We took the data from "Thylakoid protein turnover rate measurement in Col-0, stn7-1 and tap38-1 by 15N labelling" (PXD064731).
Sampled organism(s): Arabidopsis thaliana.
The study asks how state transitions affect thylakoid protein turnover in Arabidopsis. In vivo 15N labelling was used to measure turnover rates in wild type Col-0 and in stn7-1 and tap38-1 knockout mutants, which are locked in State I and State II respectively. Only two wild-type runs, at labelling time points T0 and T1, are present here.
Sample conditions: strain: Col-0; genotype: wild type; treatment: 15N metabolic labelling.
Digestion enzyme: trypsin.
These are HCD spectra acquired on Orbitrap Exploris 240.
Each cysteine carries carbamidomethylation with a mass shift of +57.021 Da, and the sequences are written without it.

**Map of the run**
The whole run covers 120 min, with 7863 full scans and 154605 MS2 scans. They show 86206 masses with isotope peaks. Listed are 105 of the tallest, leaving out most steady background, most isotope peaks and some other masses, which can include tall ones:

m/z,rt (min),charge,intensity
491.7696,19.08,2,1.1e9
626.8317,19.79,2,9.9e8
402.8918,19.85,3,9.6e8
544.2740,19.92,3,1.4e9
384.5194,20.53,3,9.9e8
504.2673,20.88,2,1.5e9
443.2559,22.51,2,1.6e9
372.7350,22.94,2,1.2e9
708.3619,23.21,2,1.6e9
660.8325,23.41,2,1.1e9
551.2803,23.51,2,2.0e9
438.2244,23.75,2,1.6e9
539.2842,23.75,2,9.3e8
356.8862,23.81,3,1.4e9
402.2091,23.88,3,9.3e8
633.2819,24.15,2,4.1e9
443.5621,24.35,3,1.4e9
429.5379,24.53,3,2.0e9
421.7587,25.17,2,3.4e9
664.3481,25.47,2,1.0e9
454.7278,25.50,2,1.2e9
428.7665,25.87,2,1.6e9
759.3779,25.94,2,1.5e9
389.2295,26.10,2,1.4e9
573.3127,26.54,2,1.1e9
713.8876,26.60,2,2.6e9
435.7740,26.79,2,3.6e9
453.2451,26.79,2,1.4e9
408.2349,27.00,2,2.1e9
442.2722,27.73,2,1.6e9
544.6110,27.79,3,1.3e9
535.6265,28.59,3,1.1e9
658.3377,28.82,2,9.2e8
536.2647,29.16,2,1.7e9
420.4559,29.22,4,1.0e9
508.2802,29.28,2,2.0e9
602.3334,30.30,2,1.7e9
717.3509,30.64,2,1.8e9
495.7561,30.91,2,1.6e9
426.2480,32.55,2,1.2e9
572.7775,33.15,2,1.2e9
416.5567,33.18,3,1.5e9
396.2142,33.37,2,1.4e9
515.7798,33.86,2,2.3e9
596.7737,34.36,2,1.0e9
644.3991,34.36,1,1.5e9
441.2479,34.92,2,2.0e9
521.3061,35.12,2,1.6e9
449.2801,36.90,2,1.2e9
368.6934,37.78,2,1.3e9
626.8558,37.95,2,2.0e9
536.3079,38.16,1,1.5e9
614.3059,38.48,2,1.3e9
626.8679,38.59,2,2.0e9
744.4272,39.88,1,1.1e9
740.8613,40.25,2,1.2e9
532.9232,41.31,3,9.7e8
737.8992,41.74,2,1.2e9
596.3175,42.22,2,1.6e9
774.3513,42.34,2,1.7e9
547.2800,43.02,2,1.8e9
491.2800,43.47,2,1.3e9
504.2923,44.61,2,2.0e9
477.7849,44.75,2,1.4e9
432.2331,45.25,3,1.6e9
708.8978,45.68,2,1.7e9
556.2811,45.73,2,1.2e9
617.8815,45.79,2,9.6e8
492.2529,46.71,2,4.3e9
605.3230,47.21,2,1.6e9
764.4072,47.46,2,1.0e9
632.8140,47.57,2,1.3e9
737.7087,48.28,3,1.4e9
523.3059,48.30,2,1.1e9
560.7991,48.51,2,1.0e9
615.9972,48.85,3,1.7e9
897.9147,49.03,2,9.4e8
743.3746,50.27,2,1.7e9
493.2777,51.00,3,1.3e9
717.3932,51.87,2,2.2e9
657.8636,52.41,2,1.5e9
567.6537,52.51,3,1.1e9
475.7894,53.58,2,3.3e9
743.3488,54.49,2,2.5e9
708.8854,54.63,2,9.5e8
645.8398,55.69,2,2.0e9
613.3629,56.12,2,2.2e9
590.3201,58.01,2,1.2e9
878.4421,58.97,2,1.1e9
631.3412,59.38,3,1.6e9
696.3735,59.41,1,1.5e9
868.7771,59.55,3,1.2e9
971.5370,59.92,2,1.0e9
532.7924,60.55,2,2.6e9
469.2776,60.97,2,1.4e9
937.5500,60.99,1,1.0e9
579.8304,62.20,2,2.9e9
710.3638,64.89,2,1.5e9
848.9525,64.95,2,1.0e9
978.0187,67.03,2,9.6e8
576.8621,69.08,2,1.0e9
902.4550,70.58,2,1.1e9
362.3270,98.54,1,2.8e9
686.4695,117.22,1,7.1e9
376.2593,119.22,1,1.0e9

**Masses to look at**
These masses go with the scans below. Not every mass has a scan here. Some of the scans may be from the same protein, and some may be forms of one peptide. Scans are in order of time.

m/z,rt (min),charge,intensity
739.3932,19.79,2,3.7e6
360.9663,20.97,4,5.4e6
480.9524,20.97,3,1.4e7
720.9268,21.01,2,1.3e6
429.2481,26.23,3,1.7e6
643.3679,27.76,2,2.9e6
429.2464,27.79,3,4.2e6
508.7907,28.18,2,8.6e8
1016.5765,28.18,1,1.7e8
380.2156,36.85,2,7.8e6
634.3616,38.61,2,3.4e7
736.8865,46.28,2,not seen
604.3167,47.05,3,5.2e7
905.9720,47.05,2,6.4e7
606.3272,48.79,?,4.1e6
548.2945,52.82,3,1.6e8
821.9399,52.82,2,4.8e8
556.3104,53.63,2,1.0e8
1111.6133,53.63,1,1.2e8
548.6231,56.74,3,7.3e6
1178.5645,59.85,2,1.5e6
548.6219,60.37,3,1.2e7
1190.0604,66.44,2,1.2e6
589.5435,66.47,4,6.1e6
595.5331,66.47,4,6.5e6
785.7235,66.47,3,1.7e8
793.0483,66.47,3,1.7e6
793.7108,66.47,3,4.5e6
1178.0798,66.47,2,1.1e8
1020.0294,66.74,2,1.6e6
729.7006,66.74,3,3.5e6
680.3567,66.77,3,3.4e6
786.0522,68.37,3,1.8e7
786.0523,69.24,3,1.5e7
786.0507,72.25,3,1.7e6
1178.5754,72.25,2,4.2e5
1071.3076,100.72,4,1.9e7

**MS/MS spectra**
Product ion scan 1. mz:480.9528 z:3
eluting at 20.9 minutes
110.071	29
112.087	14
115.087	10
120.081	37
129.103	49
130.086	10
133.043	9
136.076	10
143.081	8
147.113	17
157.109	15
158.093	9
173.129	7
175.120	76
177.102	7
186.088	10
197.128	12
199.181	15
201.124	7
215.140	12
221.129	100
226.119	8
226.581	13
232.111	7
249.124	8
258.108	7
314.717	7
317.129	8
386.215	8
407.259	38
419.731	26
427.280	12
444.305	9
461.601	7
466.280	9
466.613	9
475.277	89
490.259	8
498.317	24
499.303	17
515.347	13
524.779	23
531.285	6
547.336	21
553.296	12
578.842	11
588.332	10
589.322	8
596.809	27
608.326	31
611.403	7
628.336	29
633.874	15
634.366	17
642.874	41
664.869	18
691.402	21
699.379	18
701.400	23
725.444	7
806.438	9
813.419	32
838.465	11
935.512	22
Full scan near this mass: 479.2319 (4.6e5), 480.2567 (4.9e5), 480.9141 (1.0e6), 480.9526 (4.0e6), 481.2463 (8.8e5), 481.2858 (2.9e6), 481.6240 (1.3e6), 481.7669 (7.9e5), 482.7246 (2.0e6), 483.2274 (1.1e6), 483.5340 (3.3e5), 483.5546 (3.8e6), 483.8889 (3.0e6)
Best match: RQTIEANLALRR
Match probability: 0.99
Annotated peaks: 475.28: prec-NH3 3+, 175.12: y1, 642.87: y11 2+, 407.26: y7 2+, 813.42: b7, 628.34: b5, 498.32: y4-NH3, 699.38: b6, 499.30: b4, 634.37: y11-NH3 2+, 633.87: b11 2+, 157.11: y1-H2O, 112.09: imm(R-NH3), 515.35: y4, 427.28: y3-NH3, 578.84: y10 2+, 444.31: y3, 158.09: y1-NH3, 386.22: b3, 314.72: y5 2+, 611.40: y5-NH3, 725.44: y6-NH3

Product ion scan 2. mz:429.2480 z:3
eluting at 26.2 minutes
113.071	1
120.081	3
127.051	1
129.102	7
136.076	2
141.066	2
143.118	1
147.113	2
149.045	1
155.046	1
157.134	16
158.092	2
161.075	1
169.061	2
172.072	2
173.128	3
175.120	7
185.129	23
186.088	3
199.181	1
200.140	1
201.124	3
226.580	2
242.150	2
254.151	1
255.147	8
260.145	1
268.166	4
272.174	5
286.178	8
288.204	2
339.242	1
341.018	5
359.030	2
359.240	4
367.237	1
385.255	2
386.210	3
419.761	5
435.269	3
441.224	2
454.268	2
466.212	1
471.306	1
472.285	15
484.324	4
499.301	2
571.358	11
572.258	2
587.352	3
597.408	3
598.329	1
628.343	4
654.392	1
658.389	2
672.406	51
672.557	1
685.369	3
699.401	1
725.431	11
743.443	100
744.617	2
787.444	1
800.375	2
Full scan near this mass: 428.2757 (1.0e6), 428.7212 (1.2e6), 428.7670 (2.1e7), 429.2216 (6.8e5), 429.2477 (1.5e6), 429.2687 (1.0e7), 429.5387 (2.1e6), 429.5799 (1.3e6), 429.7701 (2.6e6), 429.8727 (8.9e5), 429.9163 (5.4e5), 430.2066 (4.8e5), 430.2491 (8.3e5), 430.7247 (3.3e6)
Best match: unidentified

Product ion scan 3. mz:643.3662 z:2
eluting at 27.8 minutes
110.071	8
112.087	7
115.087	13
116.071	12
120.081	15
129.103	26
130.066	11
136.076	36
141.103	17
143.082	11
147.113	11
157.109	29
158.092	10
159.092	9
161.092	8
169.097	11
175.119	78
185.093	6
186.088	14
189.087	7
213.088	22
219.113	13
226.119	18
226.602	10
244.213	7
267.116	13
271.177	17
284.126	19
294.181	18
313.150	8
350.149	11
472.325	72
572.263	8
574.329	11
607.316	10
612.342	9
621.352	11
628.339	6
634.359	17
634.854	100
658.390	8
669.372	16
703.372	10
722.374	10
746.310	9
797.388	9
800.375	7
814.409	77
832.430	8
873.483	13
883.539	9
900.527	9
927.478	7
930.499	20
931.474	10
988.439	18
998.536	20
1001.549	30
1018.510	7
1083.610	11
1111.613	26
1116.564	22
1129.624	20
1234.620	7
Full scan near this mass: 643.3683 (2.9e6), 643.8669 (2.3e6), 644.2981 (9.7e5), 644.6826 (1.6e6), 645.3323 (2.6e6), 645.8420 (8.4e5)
Best match: RQTIEAN(deam)LALR
Match probability: 0.99
Annotated peaks: 634.85: prec-NH3 2+, 175.12: y1, 814.41: b7, 472.33: y4, 1001.55: y9, 157.11: y1-H2O, 1111.61: b10, 998.54: b9, 1129.62: y10, 294.18: y5 2+, 634.36: prec-H2O 2+, 271.18: y2-NH3, 158.09: y1-NH3, 797.39: b7-NH3, 900.53: y8, 658.39: y6, 927.48: b8, 112.09: imm(R-NH3), 628.34: b5

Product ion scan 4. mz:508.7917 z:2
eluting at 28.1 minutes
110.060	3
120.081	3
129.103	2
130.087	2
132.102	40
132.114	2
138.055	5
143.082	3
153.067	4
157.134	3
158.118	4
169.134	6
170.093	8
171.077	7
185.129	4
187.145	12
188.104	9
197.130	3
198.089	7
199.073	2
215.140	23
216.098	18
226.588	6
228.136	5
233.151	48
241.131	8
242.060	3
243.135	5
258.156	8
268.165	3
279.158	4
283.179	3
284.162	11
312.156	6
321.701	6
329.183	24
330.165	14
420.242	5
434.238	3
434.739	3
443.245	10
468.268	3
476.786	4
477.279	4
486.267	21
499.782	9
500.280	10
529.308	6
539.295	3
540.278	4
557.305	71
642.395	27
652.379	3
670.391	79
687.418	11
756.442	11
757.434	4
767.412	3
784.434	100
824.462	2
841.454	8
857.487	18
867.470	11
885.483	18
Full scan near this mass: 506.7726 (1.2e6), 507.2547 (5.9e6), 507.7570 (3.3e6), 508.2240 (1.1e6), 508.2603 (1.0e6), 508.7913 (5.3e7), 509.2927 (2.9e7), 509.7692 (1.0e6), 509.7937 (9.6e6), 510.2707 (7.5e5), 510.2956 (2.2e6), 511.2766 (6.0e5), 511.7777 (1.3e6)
Best match: TRVEALNTI
Match probability: 0.99
Annotated peaks: 784.43: b7, 670.39: b6, 557.31: b5, 233.15: y2, 132.10: y1, 642.40: a6, 329.18: y3-H2O, 215.14: y2-H2O, 486.27: b4, 216.10: internal NT, 857.49: a8, 885.48: b8, 330.17: y3-NH3, 867.47: b8-H2O, 756.44: a7, 500.28: prec-NH3 2+, 443.25: b8 2+, 499.78: prec-H2O 2+, 188.10: internal NT-CO, 258.16: b2, 241.13: b2-NH3, 198.09: internal NT-H2O, 529.31: a5, 228.14: internal LN, 185.13: internal AL, 540.28: b5-NH3, 279.16: b5 2+, 652.38: b6-H2O, 157.13: internal AL-CO, 434.74: b8-H2O 2+ isotope, 767.41: b7-NH3, 539.30: b5-H2O, 434.24: b8-H2O 2+

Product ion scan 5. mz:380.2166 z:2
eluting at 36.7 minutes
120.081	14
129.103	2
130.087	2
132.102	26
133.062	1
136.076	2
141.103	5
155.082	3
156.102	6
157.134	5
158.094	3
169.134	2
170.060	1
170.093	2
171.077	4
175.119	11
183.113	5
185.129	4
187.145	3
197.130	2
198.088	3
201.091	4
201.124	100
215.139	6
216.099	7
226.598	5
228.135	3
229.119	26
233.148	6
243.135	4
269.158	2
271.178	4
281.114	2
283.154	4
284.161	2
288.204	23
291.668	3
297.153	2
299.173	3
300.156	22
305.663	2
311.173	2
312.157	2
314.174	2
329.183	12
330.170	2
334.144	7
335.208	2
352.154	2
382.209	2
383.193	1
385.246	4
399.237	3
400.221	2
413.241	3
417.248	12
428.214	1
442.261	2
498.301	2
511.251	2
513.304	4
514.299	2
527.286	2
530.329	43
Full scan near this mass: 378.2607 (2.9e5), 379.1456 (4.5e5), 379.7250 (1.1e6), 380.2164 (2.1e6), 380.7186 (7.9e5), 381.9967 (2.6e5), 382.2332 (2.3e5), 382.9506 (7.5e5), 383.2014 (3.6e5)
Relative to scan 4, this peptide measures about 257.15 Da lighter. Shared peaks include scan 4's y1 and y2. Moved by the same mass: that scan's b4 to 229.12 (b2 here), b5 to 300.16 (b3 here), b6 to 413.24 (b4 here), b7 to 527.29 (b5 here).
Best match: VEALNTI
Match probability: 0.60
Annotated peaks: 201.12: a2, 132.10: y1, 229.12: b2, 300.16: b3, 329.18: y3-H2O, 216.10: internal NT, 215.14: y2-H2O, 233.15: y2, 157.13: internal AL-CO, 513.30: y5-H2O, 185.13: internal AL, 385.25: a4, 299.17: internal ALN, 413.24: b4, 198.09: internal NT-H2O, 228.14: internal LN, 400.22: internal ALNT, 330.17: y3-NH3, 314.17: internal EAL, 527.29: b5, 428.21: internal EALN

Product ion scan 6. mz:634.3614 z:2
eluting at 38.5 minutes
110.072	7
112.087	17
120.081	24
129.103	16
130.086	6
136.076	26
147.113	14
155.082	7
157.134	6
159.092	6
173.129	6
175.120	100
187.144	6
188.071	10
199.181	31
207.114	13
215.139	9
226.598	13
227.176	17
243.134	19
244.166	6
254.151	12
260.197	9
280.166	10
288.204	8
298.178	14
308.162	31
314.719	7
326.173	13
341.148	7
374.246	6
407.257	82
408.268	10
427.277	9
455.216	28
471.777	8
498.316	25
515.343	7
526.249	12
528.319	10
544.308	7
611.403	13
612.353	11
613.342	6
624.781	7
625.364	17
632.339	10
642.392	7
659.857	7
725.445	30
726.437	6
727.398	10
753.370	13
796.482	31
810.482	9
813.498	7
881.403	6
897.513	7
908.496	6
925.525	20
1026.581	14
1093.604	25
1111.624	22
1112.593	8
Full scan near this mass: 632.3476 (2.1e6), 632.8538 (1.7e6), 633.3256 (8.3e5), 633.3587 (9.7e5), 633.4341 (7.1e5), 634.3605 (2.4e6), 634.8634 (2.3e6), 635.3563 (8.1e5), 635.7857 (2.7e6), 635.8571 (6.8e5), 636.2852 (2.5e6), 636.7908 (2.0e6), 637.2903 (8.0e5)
Relative to scan 1, the neutral mass is about 173.13 Da lighter. Shared peaks include that scan's y1, y4, y5 2+ and y7 2+. Moved by the same mass: scan 1's b4 to 326.17 (b3 here), b5 to 455.22 (b4 here), b6 to 526.25 (b5 here).
Best match: (pyro)-QTIEANLALRR
Match probability: 0.99
Annotated peaks: 175.12: y1, 407.26: y7 2+, 796.48: y7-NH3, 308.16: b3-H2O, 725.45: y6-NH3, 455.22: b4, 1093.60: b10, 498.32: y4-NH3, 925.53: y8-NH3, 243.13: internal IE, 625.36: prec-H2O 2+, 112.09: imm(R-NH3), 298.18: a3, 326.17: b3, 611.40: y5-NH3, 753.37: b7, 526.25: b5, 528.32: y9 2+, 427.28: y3-NH3, 215.14: internal TI, 471.78: y8 2+, 515.34: y4, 813.50: y7, 314.72: y5 2+, 187.14: internal TI-CO

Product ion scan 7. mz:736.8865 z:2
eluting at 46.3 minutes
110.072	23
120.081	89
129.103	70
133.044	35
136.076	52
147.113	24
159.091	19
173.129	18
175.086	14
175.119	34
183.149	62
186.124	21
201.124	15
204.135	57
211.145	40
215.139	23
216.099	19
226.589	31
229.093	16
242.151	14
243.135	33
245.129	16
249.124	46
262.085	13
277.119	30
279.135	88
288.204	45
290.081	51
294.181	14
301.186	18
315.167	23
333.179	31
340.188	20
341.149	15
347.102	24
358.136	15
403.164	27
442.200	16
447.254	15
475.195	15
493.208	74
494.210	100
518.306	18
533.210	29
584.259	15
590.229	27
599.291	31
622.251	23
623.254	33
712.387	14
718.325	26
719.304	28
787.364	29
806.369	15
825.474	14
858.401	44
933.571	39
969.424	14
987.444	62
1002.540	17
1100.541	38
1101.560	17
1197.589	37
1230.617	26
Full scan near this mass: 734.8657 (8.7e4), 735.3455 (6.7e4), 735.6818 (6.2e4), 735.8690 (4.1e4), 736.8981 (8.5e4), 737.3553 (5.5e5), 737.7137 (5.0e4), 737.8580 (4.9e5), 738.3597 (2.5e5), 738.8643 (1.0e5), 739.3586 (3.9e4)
Best match: NNEITILVNDAEK
Match probability: 0.35
Annotated peaks: 129.10: y1-H2O, 1197.59: b11, 147.11: y1, 1002.54: y9, 229.09: b2, 358.14: b3

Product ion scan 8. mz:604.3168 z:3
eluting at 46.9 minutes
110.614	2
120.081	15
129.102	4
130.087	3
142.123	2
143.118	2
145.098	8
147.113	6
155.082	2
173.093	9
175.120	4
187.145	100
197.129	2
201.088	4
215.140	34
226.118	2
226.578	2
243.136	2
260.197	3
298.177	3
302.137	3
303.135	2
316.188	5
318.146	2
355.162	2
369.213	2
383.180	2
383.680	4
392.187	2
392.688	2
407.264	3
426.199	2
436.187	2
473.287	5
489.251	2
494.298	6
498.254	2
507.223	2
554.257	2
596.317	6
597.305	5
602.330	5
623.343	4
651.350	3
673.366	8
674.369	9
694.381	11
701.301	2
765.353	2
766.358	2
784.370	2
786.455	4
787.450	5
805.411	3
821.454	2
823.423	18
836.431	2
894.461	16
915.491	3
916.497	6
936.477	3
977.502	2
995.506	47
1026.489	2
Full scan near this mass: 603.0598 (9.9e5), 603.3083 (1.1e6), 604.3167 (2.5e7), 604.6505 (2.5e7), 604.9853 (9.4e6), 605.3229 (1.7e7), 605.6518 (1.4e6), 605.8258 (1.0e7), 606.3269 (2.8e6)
Best match: PQEAQQTLEIAEANLR
Match probability: 0.90
Annotated peaks: 673.37: y6, 473.29: y4, 602.33: y5, 786.46: y7, 175.12: y1, 915.49: y8, 355.16: b3, 765.35: b7-H2O, 226.12: b2, 554.26: b5, 426.20: b4

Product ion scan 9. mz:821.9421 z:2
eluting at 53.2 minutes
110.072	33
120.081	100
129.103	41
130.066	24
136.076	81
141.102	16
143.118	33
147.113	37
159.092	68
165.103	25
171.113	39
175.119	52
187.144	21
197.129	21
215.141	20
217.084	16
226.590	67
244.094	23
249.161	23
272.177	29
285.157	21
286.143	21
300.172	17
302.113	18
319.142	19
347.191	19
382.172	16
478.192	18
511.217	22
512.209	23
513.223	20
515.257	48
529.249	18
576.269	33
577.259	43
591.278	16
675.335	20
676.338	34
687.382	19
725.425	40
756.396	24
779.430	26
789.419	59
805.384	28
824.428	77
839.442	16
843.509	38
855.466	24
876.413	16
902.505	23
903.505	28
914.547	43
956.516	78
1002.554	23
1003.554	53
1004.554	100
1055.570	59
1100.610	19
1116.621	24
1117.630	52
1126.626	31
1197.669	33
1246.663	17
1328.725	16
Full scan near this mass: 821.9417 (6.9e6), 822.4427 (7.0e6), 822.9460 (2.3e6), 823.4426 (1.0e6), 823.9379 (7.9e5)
Best match: IGNNEITILVNDAEK
Match probability: 0.90
Annotated peaks: 129.10: y1-H2O, 171.11: b2, 147.11: y1, 576.27: y5, 143.12: a2, 756.40: y14-H2O 2+, 855.47: b8, 1002.55: y9, 511.22: b5-NH3, 285.16: b3, 675.34: y6, 347.19: y3, 382.17: b4-NH3

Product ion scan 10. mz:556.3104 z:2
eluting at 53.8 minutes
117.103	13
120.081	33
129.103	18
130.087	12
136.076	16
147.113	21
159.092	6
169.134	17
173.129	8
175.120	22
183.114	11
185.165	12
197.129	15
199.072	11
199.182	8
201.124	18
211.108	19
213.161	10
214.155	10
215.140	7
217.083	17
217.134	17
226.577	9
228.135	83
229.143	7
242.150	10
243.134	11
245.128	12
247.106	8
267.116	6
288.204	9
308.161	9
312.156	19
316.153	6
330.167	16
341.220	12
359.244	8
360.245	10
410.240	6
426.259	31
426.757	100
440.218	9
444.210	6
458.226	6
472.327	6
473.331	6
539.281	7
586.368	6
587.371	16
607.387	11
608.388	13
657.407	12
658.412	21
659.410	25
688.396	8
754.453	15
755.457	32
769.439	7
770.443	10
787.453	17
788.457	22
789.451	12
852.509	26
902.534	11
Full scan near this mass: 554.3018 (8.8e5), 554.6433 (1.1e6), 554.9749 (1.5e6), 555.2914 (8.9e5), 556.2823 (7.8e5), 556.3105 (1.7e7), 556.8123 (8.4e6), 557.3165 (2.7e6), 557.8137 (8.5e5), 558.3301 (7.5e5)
Against scan 6, this peptide measures about 156.10 Da lighter. Recurring here: scan 6's y1. Shifted by that mass: scan 6's y4 to 359.24 (y3 here), y7 to 657.41 (y6 here).
Best match: (pyro)-QTIEANLALR
Match probability: 0.90
Annotated peaks: 175.12: y1, 657.41: y6, 308.16: b3-H2O, 288.20: y2, 359.24: y3, 472.33: y4, 586.37: y5

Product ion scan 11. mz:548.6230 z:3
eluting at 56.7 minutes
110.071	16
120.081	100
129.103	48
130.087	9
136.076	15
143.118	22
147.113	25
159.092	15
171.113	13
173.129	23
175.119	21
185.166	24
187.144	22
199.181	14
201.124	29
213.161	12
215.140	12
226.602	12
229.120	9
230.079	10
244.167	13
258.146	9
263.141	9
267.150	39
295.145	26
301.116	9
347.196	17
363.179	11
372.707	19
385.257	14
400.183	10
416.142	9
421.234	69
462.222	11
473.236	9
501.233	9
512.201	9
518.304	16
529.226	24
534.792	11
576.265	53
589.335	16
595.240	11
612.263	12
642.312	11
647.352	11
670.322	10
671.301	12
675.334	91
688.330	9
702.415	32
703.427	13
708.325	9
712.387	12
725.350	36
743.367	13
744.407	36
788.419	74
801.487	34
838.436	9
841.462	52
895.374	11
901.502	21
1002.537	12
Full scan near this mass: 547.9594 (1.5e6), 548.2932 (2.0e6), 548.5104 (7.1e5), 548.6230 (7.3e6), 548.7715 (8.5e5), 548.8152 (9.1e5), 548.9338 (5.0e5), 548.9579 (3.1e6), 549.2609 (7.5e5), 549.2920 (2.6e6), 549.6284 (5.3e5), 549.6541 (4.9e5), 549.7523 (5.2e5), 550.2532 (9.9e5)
Against scan 9, the neutral mass is about 0.98 Da heavier. Recurring here: scan 9's b2, y1, y3, y5 and y6.
Best match: IGN(deam)NEITILVNDAEK
Match probability: 0.65
Not ruled out: IGNN(deam)EITILVNDAEK (0.35)
These differ only in where the modification sits.
Annotated peaks, assuming the first: 675.33: y6, 788.42: y7, 576.27: y5, 129.10: y1-H2O, 725.35: b7-H2O, 147.11: y1, 529.23: b5, 143.12: a2, 901.50: y8, 347.20: y3, 743.37: b7, 171.11: b2, 462.22: y4, 642.31: b6, 400.18: b4, 838.44: b8-H2O, 258.15: a3, 301.12: internal NDA, 416.14: internal GN(deam)NE, 501.23: a5, 512.20: b5-NH3, 130.09: y1-NH3

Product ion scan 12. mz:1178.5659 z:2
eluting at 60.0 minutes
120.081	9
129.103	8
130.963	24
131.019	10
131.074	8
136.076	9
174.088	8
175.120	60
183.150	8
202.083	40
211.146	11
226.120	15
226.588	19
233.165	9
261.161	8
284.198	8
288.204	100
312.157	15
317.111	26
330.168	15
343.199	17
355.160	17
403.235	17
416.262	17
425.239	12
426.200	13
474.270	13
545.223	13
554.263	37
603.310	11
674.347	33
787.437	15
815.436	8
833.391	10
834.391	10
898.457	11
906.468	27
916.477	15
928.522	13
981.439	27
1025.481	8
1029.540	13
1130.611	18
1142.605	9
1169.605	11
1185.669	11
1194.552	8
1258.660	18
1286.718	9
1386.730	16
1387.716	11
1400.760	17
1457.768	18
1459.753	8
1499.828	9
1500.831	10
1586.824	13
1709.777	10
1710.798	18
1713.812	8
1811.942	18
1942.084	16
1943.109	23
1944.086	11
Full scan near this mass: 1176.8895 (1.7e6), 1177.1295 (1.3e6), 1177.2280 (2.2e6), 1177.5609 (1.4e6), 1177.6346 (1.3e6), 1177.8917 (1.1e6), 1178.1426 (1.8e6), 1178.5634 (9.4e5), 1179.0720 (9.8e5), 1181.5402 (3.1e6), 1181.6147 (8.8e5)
Best match: NSDIDPQEAQQTLEIAEAN(deam)LR
Match probability: 0.99
Annotated peaks: 288.20: y2, 175.12: y1, 202.08: b2, 554.26: internal PQEAQ, 674.35: y6, 906.47: y16 2+, 317.11: b3, 1130.61: y10, 1457.77: y13, 1258.66: y11, 1811.94: y16, 355.16: internal PQE, 403.24: y3, 343.20: internal QTL, 1386.73: y12, 226.12: internal PQ, 787.44: y7, 916.48: y8, 1586.82: y14, 545.22: b5, 426.20: internal PQEA, 474.27: y4, 898.46: y8-H2O, 603.31: y5, 174.09: a2

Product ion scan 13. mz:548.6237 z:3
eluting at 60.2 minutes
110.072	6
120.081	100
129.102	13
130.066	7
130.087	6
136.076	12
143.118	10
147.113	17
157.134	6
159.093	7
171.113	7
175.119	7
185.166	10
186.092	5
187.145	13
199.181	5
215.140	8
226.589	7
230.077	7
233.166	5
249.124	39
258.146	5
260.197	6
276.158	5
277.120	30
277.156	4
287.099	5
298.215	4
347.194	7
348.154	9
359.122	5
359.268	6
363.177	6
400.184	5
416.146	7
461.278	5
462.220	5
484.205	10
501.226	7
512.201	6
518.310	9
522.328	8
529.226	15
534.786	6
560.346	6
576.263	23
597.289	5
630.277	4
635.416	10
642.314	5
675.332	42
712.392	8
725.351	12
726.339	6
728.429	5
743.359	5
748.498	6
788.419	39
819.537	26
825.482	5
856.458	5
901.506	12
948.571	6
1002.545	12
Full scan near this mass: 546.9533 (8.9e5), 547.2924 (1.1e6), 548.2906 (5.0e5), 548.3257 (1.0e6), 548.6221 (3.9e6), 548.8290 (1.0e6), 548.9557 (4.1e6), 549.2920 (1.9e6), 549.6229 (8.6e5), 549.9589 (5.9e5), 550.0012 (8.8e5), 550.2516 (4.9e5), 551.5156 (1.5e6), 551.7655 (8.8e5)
Compared with scan 9, this peptide measures about 0.98 Da heavier. The peaks in common include that scan's b2, y1, y3, y5, y6 and y9. Moved by the same mass: that scan's b8 to 856.46.
Best match: IGN(deam)NEITILVNDAEK
Match probability: 0.65
Not ruled out: IGNN(deam)EITILVNDAEK (0.30)
These differ only in where the modification sits.
Annotated peaks, assuming the first: 675.33: y6, 788.42: y7, 576.26: y5, 147.11: y1, 529.23: b5, 129.10: y1-H2O, 1002.55: y9, 901.51: y8, 725.35: b7-H2O, 143.12: a2, 171.11: b2, 347.19: y3, 130.07: y2-NH3 2+, 130.09: y1-NH3, 512.20: b5-NH3, 726.34: b7-NH3, 287.10: internal GN(deam)N, 743.36: b7, 462.22: y4, 400.18: b4, 856.46: b8, 359.12: internal N(deam)NE, 642.31: b6, 258.15: a3, 276.16: y2

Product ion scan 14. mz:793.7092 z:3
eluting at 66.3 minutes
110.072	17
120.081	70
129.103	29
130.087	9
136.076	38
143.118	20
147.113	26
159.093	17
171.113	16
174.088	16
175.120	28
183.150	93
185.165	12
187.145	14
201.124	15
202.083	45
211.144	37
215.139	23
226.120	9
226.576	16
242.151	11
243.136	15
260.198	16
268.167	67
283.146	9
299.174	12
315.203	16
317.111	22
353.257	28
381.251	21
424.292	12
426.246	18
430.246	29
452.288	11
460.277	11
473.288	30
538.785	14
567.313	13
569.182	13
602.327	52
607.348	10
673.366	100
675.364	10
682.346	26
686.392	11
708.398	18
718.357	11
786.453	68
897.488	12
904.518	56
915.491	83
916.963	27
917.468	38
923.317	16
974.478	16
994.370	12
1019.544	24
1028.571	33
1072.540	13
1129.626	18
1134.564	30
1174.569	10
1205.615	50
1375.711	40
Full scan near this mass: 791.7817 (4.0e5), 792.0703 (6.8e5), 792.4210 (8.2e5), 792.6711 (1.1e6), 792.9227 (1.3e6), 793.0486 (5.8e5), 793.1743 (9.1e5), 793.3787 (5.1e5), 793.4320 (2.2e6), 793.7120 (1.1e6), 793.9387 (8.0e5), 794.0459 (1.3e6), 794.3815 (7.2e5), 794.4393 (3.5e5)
Against scan 12, this peptide measures about 22.99 Da heavier. Shared peaks include that scan's b2, b3 and y1.
Best match: NSDIDPQEAQQTLEIAEANLR + an aluminium ion in place of three protons (+23.958 Da) (site open)
Match probability: 0.90
Annotated peaks: 673.37: y6, 915.49: y8, 786.45: y7, 602.33: y5, 202.08: b2, 1028.57: y9, 473.29: y4, 175.12: y1, 317.11: b3, 1129.63: y10, 174.09: a2, 569.18: b5, 299.17: internal ANL, 994.37: b9, 897.49: y8-H2O

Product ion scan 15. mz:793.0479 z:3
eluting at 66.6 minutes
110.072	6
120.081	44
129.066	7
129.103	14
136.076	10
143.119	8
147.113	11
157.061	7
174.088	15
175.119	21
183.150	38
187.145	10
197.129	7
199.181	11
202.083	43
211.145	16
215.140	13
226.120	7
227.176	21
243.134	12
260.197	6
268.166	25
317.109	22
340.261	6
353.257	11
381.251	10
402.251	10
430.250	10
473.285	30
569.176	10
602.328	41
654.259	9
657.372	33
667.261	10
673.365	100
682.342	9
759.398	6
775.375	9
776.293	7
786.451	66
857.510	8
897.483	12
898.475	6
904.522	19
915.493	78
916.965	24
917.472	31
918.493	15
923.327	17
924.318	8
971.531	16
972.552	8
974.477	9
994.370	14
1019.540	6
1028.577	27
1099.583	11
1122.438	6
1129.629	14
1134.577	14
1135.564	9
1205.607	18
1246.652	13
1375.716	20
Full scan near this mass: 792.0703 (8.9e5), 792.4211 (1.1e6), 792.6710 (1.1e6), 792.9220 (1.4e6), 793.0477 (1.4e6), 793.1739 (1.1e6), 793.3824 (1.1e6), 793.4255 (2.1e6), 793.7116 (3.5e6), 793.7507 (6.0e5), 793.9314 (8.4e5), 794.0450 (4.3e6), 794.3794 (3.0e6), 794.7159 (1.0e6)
Relative to scan 14, the neutral mass is about 1.98 Da lighter. Recurring here: scan 14's y1, y4, y5, y6, y7, y8, y9 and y10.
Best match: NSDIDPQEAQQTLEIAEANLR + a sodium ion in place of a proton (+21.982 Da) (site open)
Match probability: 0.90
Annotated peaks: 673.37: y6, 915.49: y8, 786.45: y7, 202.08: b2, 602.33: y5, 917.47: y16 2+ isotope, 473.29: y4, 1028.58: y9, 916.97: y16 2+, 317.11: b3, 175.12: y1, 174.09: a2, 1129.63: y10, 215.14: internal TL, 243.13: internal LE, 897.48: y8-H2O, 402.25: y3, 187.15: internal TL-CO, 974.48: y17 2+, 226.12: internal PQ, 197.13: internal TL-H2O, 898.48: y8-NH3

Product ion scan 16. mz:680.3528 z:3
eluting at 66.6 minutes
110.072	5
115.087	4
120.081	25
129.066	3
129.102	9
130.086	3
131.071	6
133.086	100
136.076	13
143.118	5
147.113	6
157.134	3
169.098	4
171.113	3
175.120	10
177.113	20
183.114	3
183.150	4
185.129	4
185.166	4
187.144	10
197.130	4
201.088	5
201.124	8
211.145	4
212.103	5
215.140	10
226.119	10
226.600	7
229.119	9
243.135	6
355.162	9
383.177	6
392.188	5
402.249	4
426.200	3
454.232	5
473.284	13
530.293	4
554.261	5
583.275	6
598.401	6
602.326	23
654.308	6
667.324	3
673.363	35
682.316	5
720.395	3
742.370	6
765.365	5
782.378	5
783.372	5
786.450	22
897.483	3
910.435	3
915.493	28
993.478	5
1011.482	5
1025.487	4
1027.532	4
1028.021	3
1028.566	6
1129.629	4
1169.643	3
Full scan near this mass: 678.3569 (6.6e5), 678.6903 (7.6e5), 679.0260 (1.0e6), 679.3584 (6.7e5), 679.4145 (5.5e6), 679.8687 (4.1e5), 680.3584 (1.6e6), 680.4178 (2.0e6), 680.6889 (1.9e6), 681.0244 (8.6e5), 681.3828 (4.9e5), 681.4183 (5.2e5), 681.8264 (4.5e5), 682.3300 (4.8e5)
Relative to scan 8, this peptide measures about 228.11 Da heavier. Recurring here: that scan's y1, y4, y5, y6, y7 and y8. Moved by the same mass: that scan's b2 to 454.23 (b4 here), b3 to 583.28 (b5 here), b4 to 654.31 (b6 here), b5 to 782.38 (b7 here).
Best match: IDPQEAQQTLEIAEANLR
Match probability: 0.99
Annotated peaks: 673.36: y6, 915.49: y8, 602.33: y5, 786.45: y7, 473.28: y4, 175.12: y1, 355.16: internal PQE, 229.12: b2, 201.12: a2, 1028.57: y9, 583.28: b5, 654.31: b6, 782.38: b7, 554.26: internal PQEAQ, 682.32: internal PQEAQQ, 993.48: b9-H2O, 454.23: b4, 1011.48: b9, 402.25: y3, 1129.63: y10, 910.44: b8, 897.48: y8-H2O, 426.20: internal PQEA

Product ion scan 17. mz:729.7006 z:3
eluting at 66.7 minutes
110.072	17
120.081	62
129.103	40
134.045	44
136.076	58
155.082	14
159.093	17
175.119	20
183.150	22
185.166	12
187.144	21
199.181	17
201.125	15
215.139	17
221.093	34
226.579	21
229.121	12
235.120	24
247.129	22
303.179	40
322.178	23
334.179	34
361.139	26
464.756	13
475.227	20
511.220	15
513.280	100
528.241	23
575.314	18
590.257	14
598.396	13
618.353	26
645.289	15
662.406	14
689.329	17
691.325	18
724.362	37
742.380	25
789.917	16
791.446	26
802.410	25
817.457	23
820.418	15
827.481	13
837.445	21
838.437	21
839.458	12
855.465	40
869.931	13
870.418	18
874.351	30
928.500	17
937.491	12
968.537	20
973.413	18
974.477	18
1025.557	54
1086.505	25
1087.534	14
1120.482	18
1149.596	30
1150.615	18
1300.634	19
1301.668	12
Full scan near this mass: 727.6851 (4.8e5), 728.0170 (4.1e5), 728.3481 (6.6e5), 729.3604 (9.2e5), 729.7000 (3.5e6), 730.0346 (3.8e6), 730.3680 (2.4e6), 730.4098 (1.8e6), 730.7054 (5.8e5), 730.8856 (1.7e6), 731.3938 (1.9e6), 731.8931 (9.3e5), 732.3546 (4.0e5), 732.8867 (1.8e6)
Compared with scan 9, this peptide measures about 544.21 Da heavier. Recurring here: scan 9's b8. Shifted by that mass: scan 9's y1 to 691.33 (y6 here), y5 to 1120.48 (y10 here).
Best match: IGNNEITILVNDAEKNSDID
Match probability: 0.90
Annotated peaks: 134.05: y1, 855.47: b8, 724.36: b7-H2O, 742.38: b7, 528.24: b5, 247.13: y2, 838.44: b8-NH3, 837.45: b8-H2O, 968.54: b9, 1120.48: y10, 691.33: y6, 511.22: b5-NH3, 229.12: y2-H2O

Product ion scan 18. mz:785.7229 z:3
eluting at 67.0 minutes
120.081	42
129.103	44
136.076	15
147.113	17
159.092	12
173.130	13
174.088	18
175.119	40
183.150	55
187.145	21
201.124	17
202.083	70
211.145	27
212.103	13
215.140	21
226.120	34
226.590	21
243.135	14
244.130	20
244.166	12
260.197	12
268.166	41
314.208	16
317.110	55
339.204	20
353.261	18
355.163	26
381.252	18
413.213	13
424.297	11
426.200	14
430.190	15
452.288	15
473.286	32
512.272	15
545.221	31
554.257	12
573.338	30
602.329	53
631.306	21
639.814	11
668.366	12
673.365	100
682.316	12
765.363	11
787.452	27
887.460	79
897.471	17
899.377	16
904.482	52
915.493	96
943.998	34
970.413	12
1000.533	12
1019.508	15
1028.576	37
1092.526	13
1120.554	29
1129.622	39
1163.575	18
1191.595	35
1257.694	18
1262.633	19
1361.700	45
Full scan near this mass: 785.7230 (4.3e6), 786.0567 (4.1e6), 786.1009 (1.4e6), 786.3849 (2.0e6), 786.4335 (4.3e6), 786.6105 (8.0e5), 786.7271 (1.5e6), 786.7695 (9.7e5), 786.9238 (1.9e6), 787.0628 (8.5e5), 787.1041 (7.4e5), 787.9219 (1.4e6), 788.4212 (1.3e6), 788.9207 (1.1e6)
Against scan 12, the neutral mass is about 0.97 Da lighter. The peaks in common include that scan's b2, b3, b5 and y1. Shifted by that mass: scan 12's y5 to 602.33, y6 to 673.37, y8 to 915.49, y10 to 1129.62, y11 to 1257.69.
Best match: NSDIDPQEAQQTLEIAEANLR
Match probability: 0.99
Annotated peaks: 673.37: y6, 915.49: y8, 202.08: b2, 317.11: b3, 602.33: y5, 175.12: y1, 1129.62: y10, 1028.58: y9, 473.29: y4, 545.22: b5, 355.16: internal PQE, 174.09: a2, 1257.69: y11, 899.38: b8, 426.20: internal PQEA, 970.41: b9, 554.26: internal PQEAQ, 682.32: internal PQEAQQ

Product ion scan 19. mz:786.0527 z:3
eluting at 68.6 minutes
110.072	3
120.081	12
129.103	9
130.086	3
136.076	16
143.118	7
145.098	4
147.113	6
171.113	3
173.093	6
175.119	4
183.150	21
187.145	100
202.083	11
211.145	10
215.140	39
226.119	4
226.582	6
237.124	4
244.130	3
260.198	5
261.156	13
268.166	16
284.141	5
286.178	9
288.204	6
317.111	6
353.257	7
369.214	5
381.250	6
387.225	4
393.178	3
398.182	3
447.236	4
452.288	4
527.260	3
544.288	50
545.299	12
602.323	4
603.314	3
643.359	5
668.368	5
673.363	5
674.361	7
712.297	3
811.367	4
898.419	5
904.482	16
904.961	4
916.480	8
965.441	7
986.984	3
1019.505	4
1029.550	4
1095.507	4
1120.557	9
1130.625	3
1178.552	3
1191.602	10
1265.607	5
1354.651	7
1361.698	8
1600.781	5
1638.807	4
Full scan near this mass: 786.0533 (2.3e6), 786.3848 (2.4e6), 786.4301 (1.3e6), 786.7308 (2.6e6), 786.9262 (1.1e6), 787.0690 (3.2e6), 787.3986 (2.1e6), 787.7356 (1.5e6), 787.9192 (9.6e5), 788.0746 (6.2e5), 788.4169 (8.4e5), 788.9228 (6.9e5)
The same neutral mass as scan 12, at another charge, but 9 min later. Shared peaks include scan 12's b2, b3, y1, y2, y5, y6, y8 and y10.
Best match: NSDIDPQEAQQTLEIAEAN(deam)LR
Match probability: 0.70
Annotated peaks: 202.08: b2, 916.48: y8, 674.36: y6, 288.20: y2, 317.11: b3, 175.12: y1, 1029.55: y9, 603.31: y5, 1130.63: y10

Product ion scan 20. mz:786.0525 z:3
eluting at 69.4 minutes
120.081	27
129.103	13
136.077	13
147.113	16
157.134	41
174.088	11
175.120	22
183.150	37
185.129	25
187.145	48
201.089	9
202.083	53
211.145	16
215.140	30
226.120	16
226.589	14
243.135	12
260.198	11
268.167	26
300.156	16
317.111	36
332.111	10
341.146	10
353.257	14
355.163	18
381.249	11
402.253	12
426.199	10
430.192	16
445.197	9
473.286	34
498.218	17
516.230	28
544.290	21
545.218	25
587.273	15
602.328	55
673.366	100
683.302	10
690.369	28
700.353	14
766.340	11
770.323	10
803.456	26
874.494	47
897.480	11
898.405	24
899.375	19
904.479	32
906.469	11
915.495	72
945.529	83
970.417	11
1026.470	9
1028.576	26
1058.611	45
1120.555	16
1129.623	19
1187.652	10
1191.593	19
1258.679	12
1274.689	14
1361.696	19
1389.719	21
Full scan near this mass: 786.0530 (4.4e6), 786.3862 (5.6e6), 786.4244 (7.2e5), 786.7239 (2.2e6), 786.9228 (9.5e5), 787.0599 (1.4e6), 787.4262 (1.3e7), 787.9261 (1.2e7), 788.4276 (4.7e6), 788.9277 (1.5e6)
Same neutral mass as scan 12, in a different charge state, but 9 min later. A modification may sit on another residue here, which would move the fragments between the two sites. Shared peaks include that scan's b2, b3, b5, y1, y11 and y16 2+.
Best match: NSDIDPQEAQQ(deam)TLEIAEANLR
Match probability: 0.75
Not ruled out: NSDIDPQEAQ(deam)QTLEIAEANLR (0.15); NSDIDPQEAQQTLEIAEANLR as its M+1 isotope (0.05)
Annotated peaks, assuming the first: 673.37: y6, 915.50: y8, 602.33: y5, 202.08: b2, 317.11: b3, 473.29: y4, 1028.58: y9, 545.22: b5, 175.12: y1, 1129.62: y10, 899.38: b8, 355.16: internal PQE, 430.19: b4, 1258.68: y11, 402.25: y3, 897.48: y8-H2O, 174.09: a2, 906.47: y16 2+, 970.42: b9, 341.15: internal DPQ, 683.30: internal PQEAQQ(deam), 426.20: internal PQEA

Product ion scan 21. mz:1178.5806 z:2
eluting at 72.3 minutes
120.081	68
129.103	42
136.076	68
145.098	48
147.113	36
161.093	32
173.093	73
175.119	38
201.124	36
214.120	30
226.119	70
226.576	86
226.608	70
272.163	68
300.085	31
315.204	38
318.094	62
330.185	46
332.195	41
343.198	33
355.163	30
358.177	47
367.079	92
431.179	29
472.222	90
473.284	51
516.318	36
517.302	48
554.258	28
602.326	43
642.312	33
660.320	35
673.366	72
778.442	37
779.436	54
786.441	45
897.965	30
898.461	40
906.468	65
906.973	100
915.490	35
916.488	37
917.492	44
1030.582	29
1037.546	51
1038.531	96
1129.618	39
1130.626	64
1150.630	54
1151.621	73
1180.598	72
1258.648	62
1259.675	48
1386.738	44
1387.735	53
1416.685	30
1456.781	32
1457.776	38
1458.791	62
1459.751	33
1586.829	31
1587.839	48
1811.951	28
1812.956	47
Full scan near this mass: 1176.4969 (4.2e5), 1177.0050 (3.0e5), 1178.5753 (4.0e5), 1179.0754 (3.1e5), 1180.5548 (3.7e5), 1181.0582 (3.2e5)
Against scan 18, the neutral mass is about 1.00 Da heavier. Recurring here: scan 18's y1, y4, y5, y6, y8 and y10.
Best match: N(deam)SDIDPQEAQQTLEIAEANLR
Match probability: 0.85
Not ruled out: NSDIDPQEAQQ(deam)TLEIAEANLR (0.10)
These differ only in where the modification sits.
Annotated peaks, assuming the first: 673.37: y6, 318.09: b3, 1458.79: y13 2nd isotope, 473.28: y4, 786.44: y7, 917.49: y8 2nd isotope, 602.33: y5, 898.46: y8-NH3, 1129.62: y10, 1457.78: y13 isotope, 175.12: y1, 916.49: y8 isotope, 915.49: y8, 1456.78: y13, 300.09: b3-H2O, 431.18: b4

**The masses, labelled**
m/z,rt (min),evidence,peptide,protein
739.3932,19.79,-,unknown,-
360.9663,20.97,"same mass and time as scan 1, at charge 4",RQTIEANLALRR,atpE
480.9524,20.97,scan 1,RQTIEANLALRR,atpE
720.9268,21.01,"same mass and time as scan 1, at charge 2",RQTIEANLALRR,atpE
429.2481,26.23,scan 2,unknown,-
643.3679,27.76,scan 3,RQTIEAN(deam)LALR,atpE
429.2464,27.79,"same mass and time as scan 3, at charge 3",RQTIEAN(deam)LALR,atpE
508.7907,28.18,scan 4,TRVEALNTI,atpE
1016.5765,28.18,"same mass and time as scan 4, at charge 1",TRVEALNTI,atpE
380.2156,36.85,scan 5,VEALNTI (uncertain),"atpE, if the peptide is right"
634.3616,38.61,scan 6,(pyro)-QTIEANLALRR,atpE
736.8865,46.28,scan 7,NNEITILVNDAEK (only a guess),"atpE, if the peptide is right"
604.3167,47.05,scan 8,PQEAQQTLEIAEANLR,atpE
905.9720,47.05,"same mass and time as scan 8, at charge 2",PQEAQQTLEIAEANLR,atpE
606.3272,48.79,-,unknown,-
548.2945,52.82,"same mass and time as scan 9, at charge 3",IGNNEITILVNDAEK,atpE
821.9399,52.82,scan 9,IGNNEITILVNDAEK,atpE
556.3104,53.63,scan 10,(pyro)-QTIEANLALR,atpE
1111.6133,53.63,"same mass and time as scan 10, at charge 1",(pyro)-QTIEANLALR,atpE
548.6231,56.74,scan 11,IGN(deam)NEITILVNDAEK (site uncertain),atpE
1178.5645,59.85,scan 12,NSDIDPQEAQQTLEIAEAN(deam)LR,atpE
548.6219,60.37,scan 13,IGN(deam)NEITILVNDAEK (site uncertain),atpE
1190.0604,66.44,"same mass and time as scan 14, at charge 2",NSDIDPQEAQQTLEIAEANLR with an aluminium ion in place of three protons (+23.958 Da) (unlocalised),atpE
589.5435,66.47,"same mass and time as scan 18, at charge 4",NSDIDPQEAQQTLEIAEANLR,atpE
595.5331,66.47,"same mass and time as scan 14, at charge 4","NSDIDPQEAQQTLEIAEANLR plus an aluminium ion in place of three protons (+23.958 Da), site not determined",atpE
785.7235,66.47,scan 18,NSDIDPQEAQQTLEIAEANLR,atpE
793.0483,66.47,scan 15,NSDIDPQEAQQTLEIAEANLR with a sodium ion in place of a proton (+21.982 Da); the site is not settled,atpE
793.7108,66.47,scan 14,NSDIDPQEAQQTLEIAEANLR with an aluminium ion in place of three protons (+23.958 Da) (unlocalised),atpE
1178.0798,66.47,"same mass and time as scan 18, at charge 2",NSDIDPQEAQQTLEIAEANLR,atpE
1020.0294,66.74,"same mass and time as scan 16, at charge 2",IDPQEAQQTLEIAEANLR,atpE
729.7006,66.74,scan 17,IGNNEITILVNDAEKNSDID,atpE
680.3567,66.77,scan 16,IDPQEAQQTLEIAEANLR,atpE
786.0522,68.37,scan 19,NSDIDPQEAQQTLEIAEAN(deam)LR (uncertain),"atpE, if the peptide is right"
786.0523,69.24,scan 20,NSDIDPQEAQQ(deam)TLEIAEANLR (modification uncertain),atpE
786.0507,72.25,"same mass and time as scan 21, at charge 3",N(deam)SDIDPQEAQQTLEIAEANLR (site uncertain),atpE
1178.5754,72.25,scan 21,N(deam)SDIDPQEAQQTLEIAEANLR (site uncertain),atpE
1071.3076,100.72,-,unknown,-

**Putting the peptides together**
- Scans 1, 3, 4, 6, 8, 9, 10, 11, 12, 13, 14, 15, 16, 17, 18, 20 and 21: 10 peptides of ATP synthase epsilon chain, chloroplastic (atpE, P09468). These scans cover residues 69-104, 110-121 and 124-132 of its 132 residues. Scans 5, 7 and 19 may belong here too.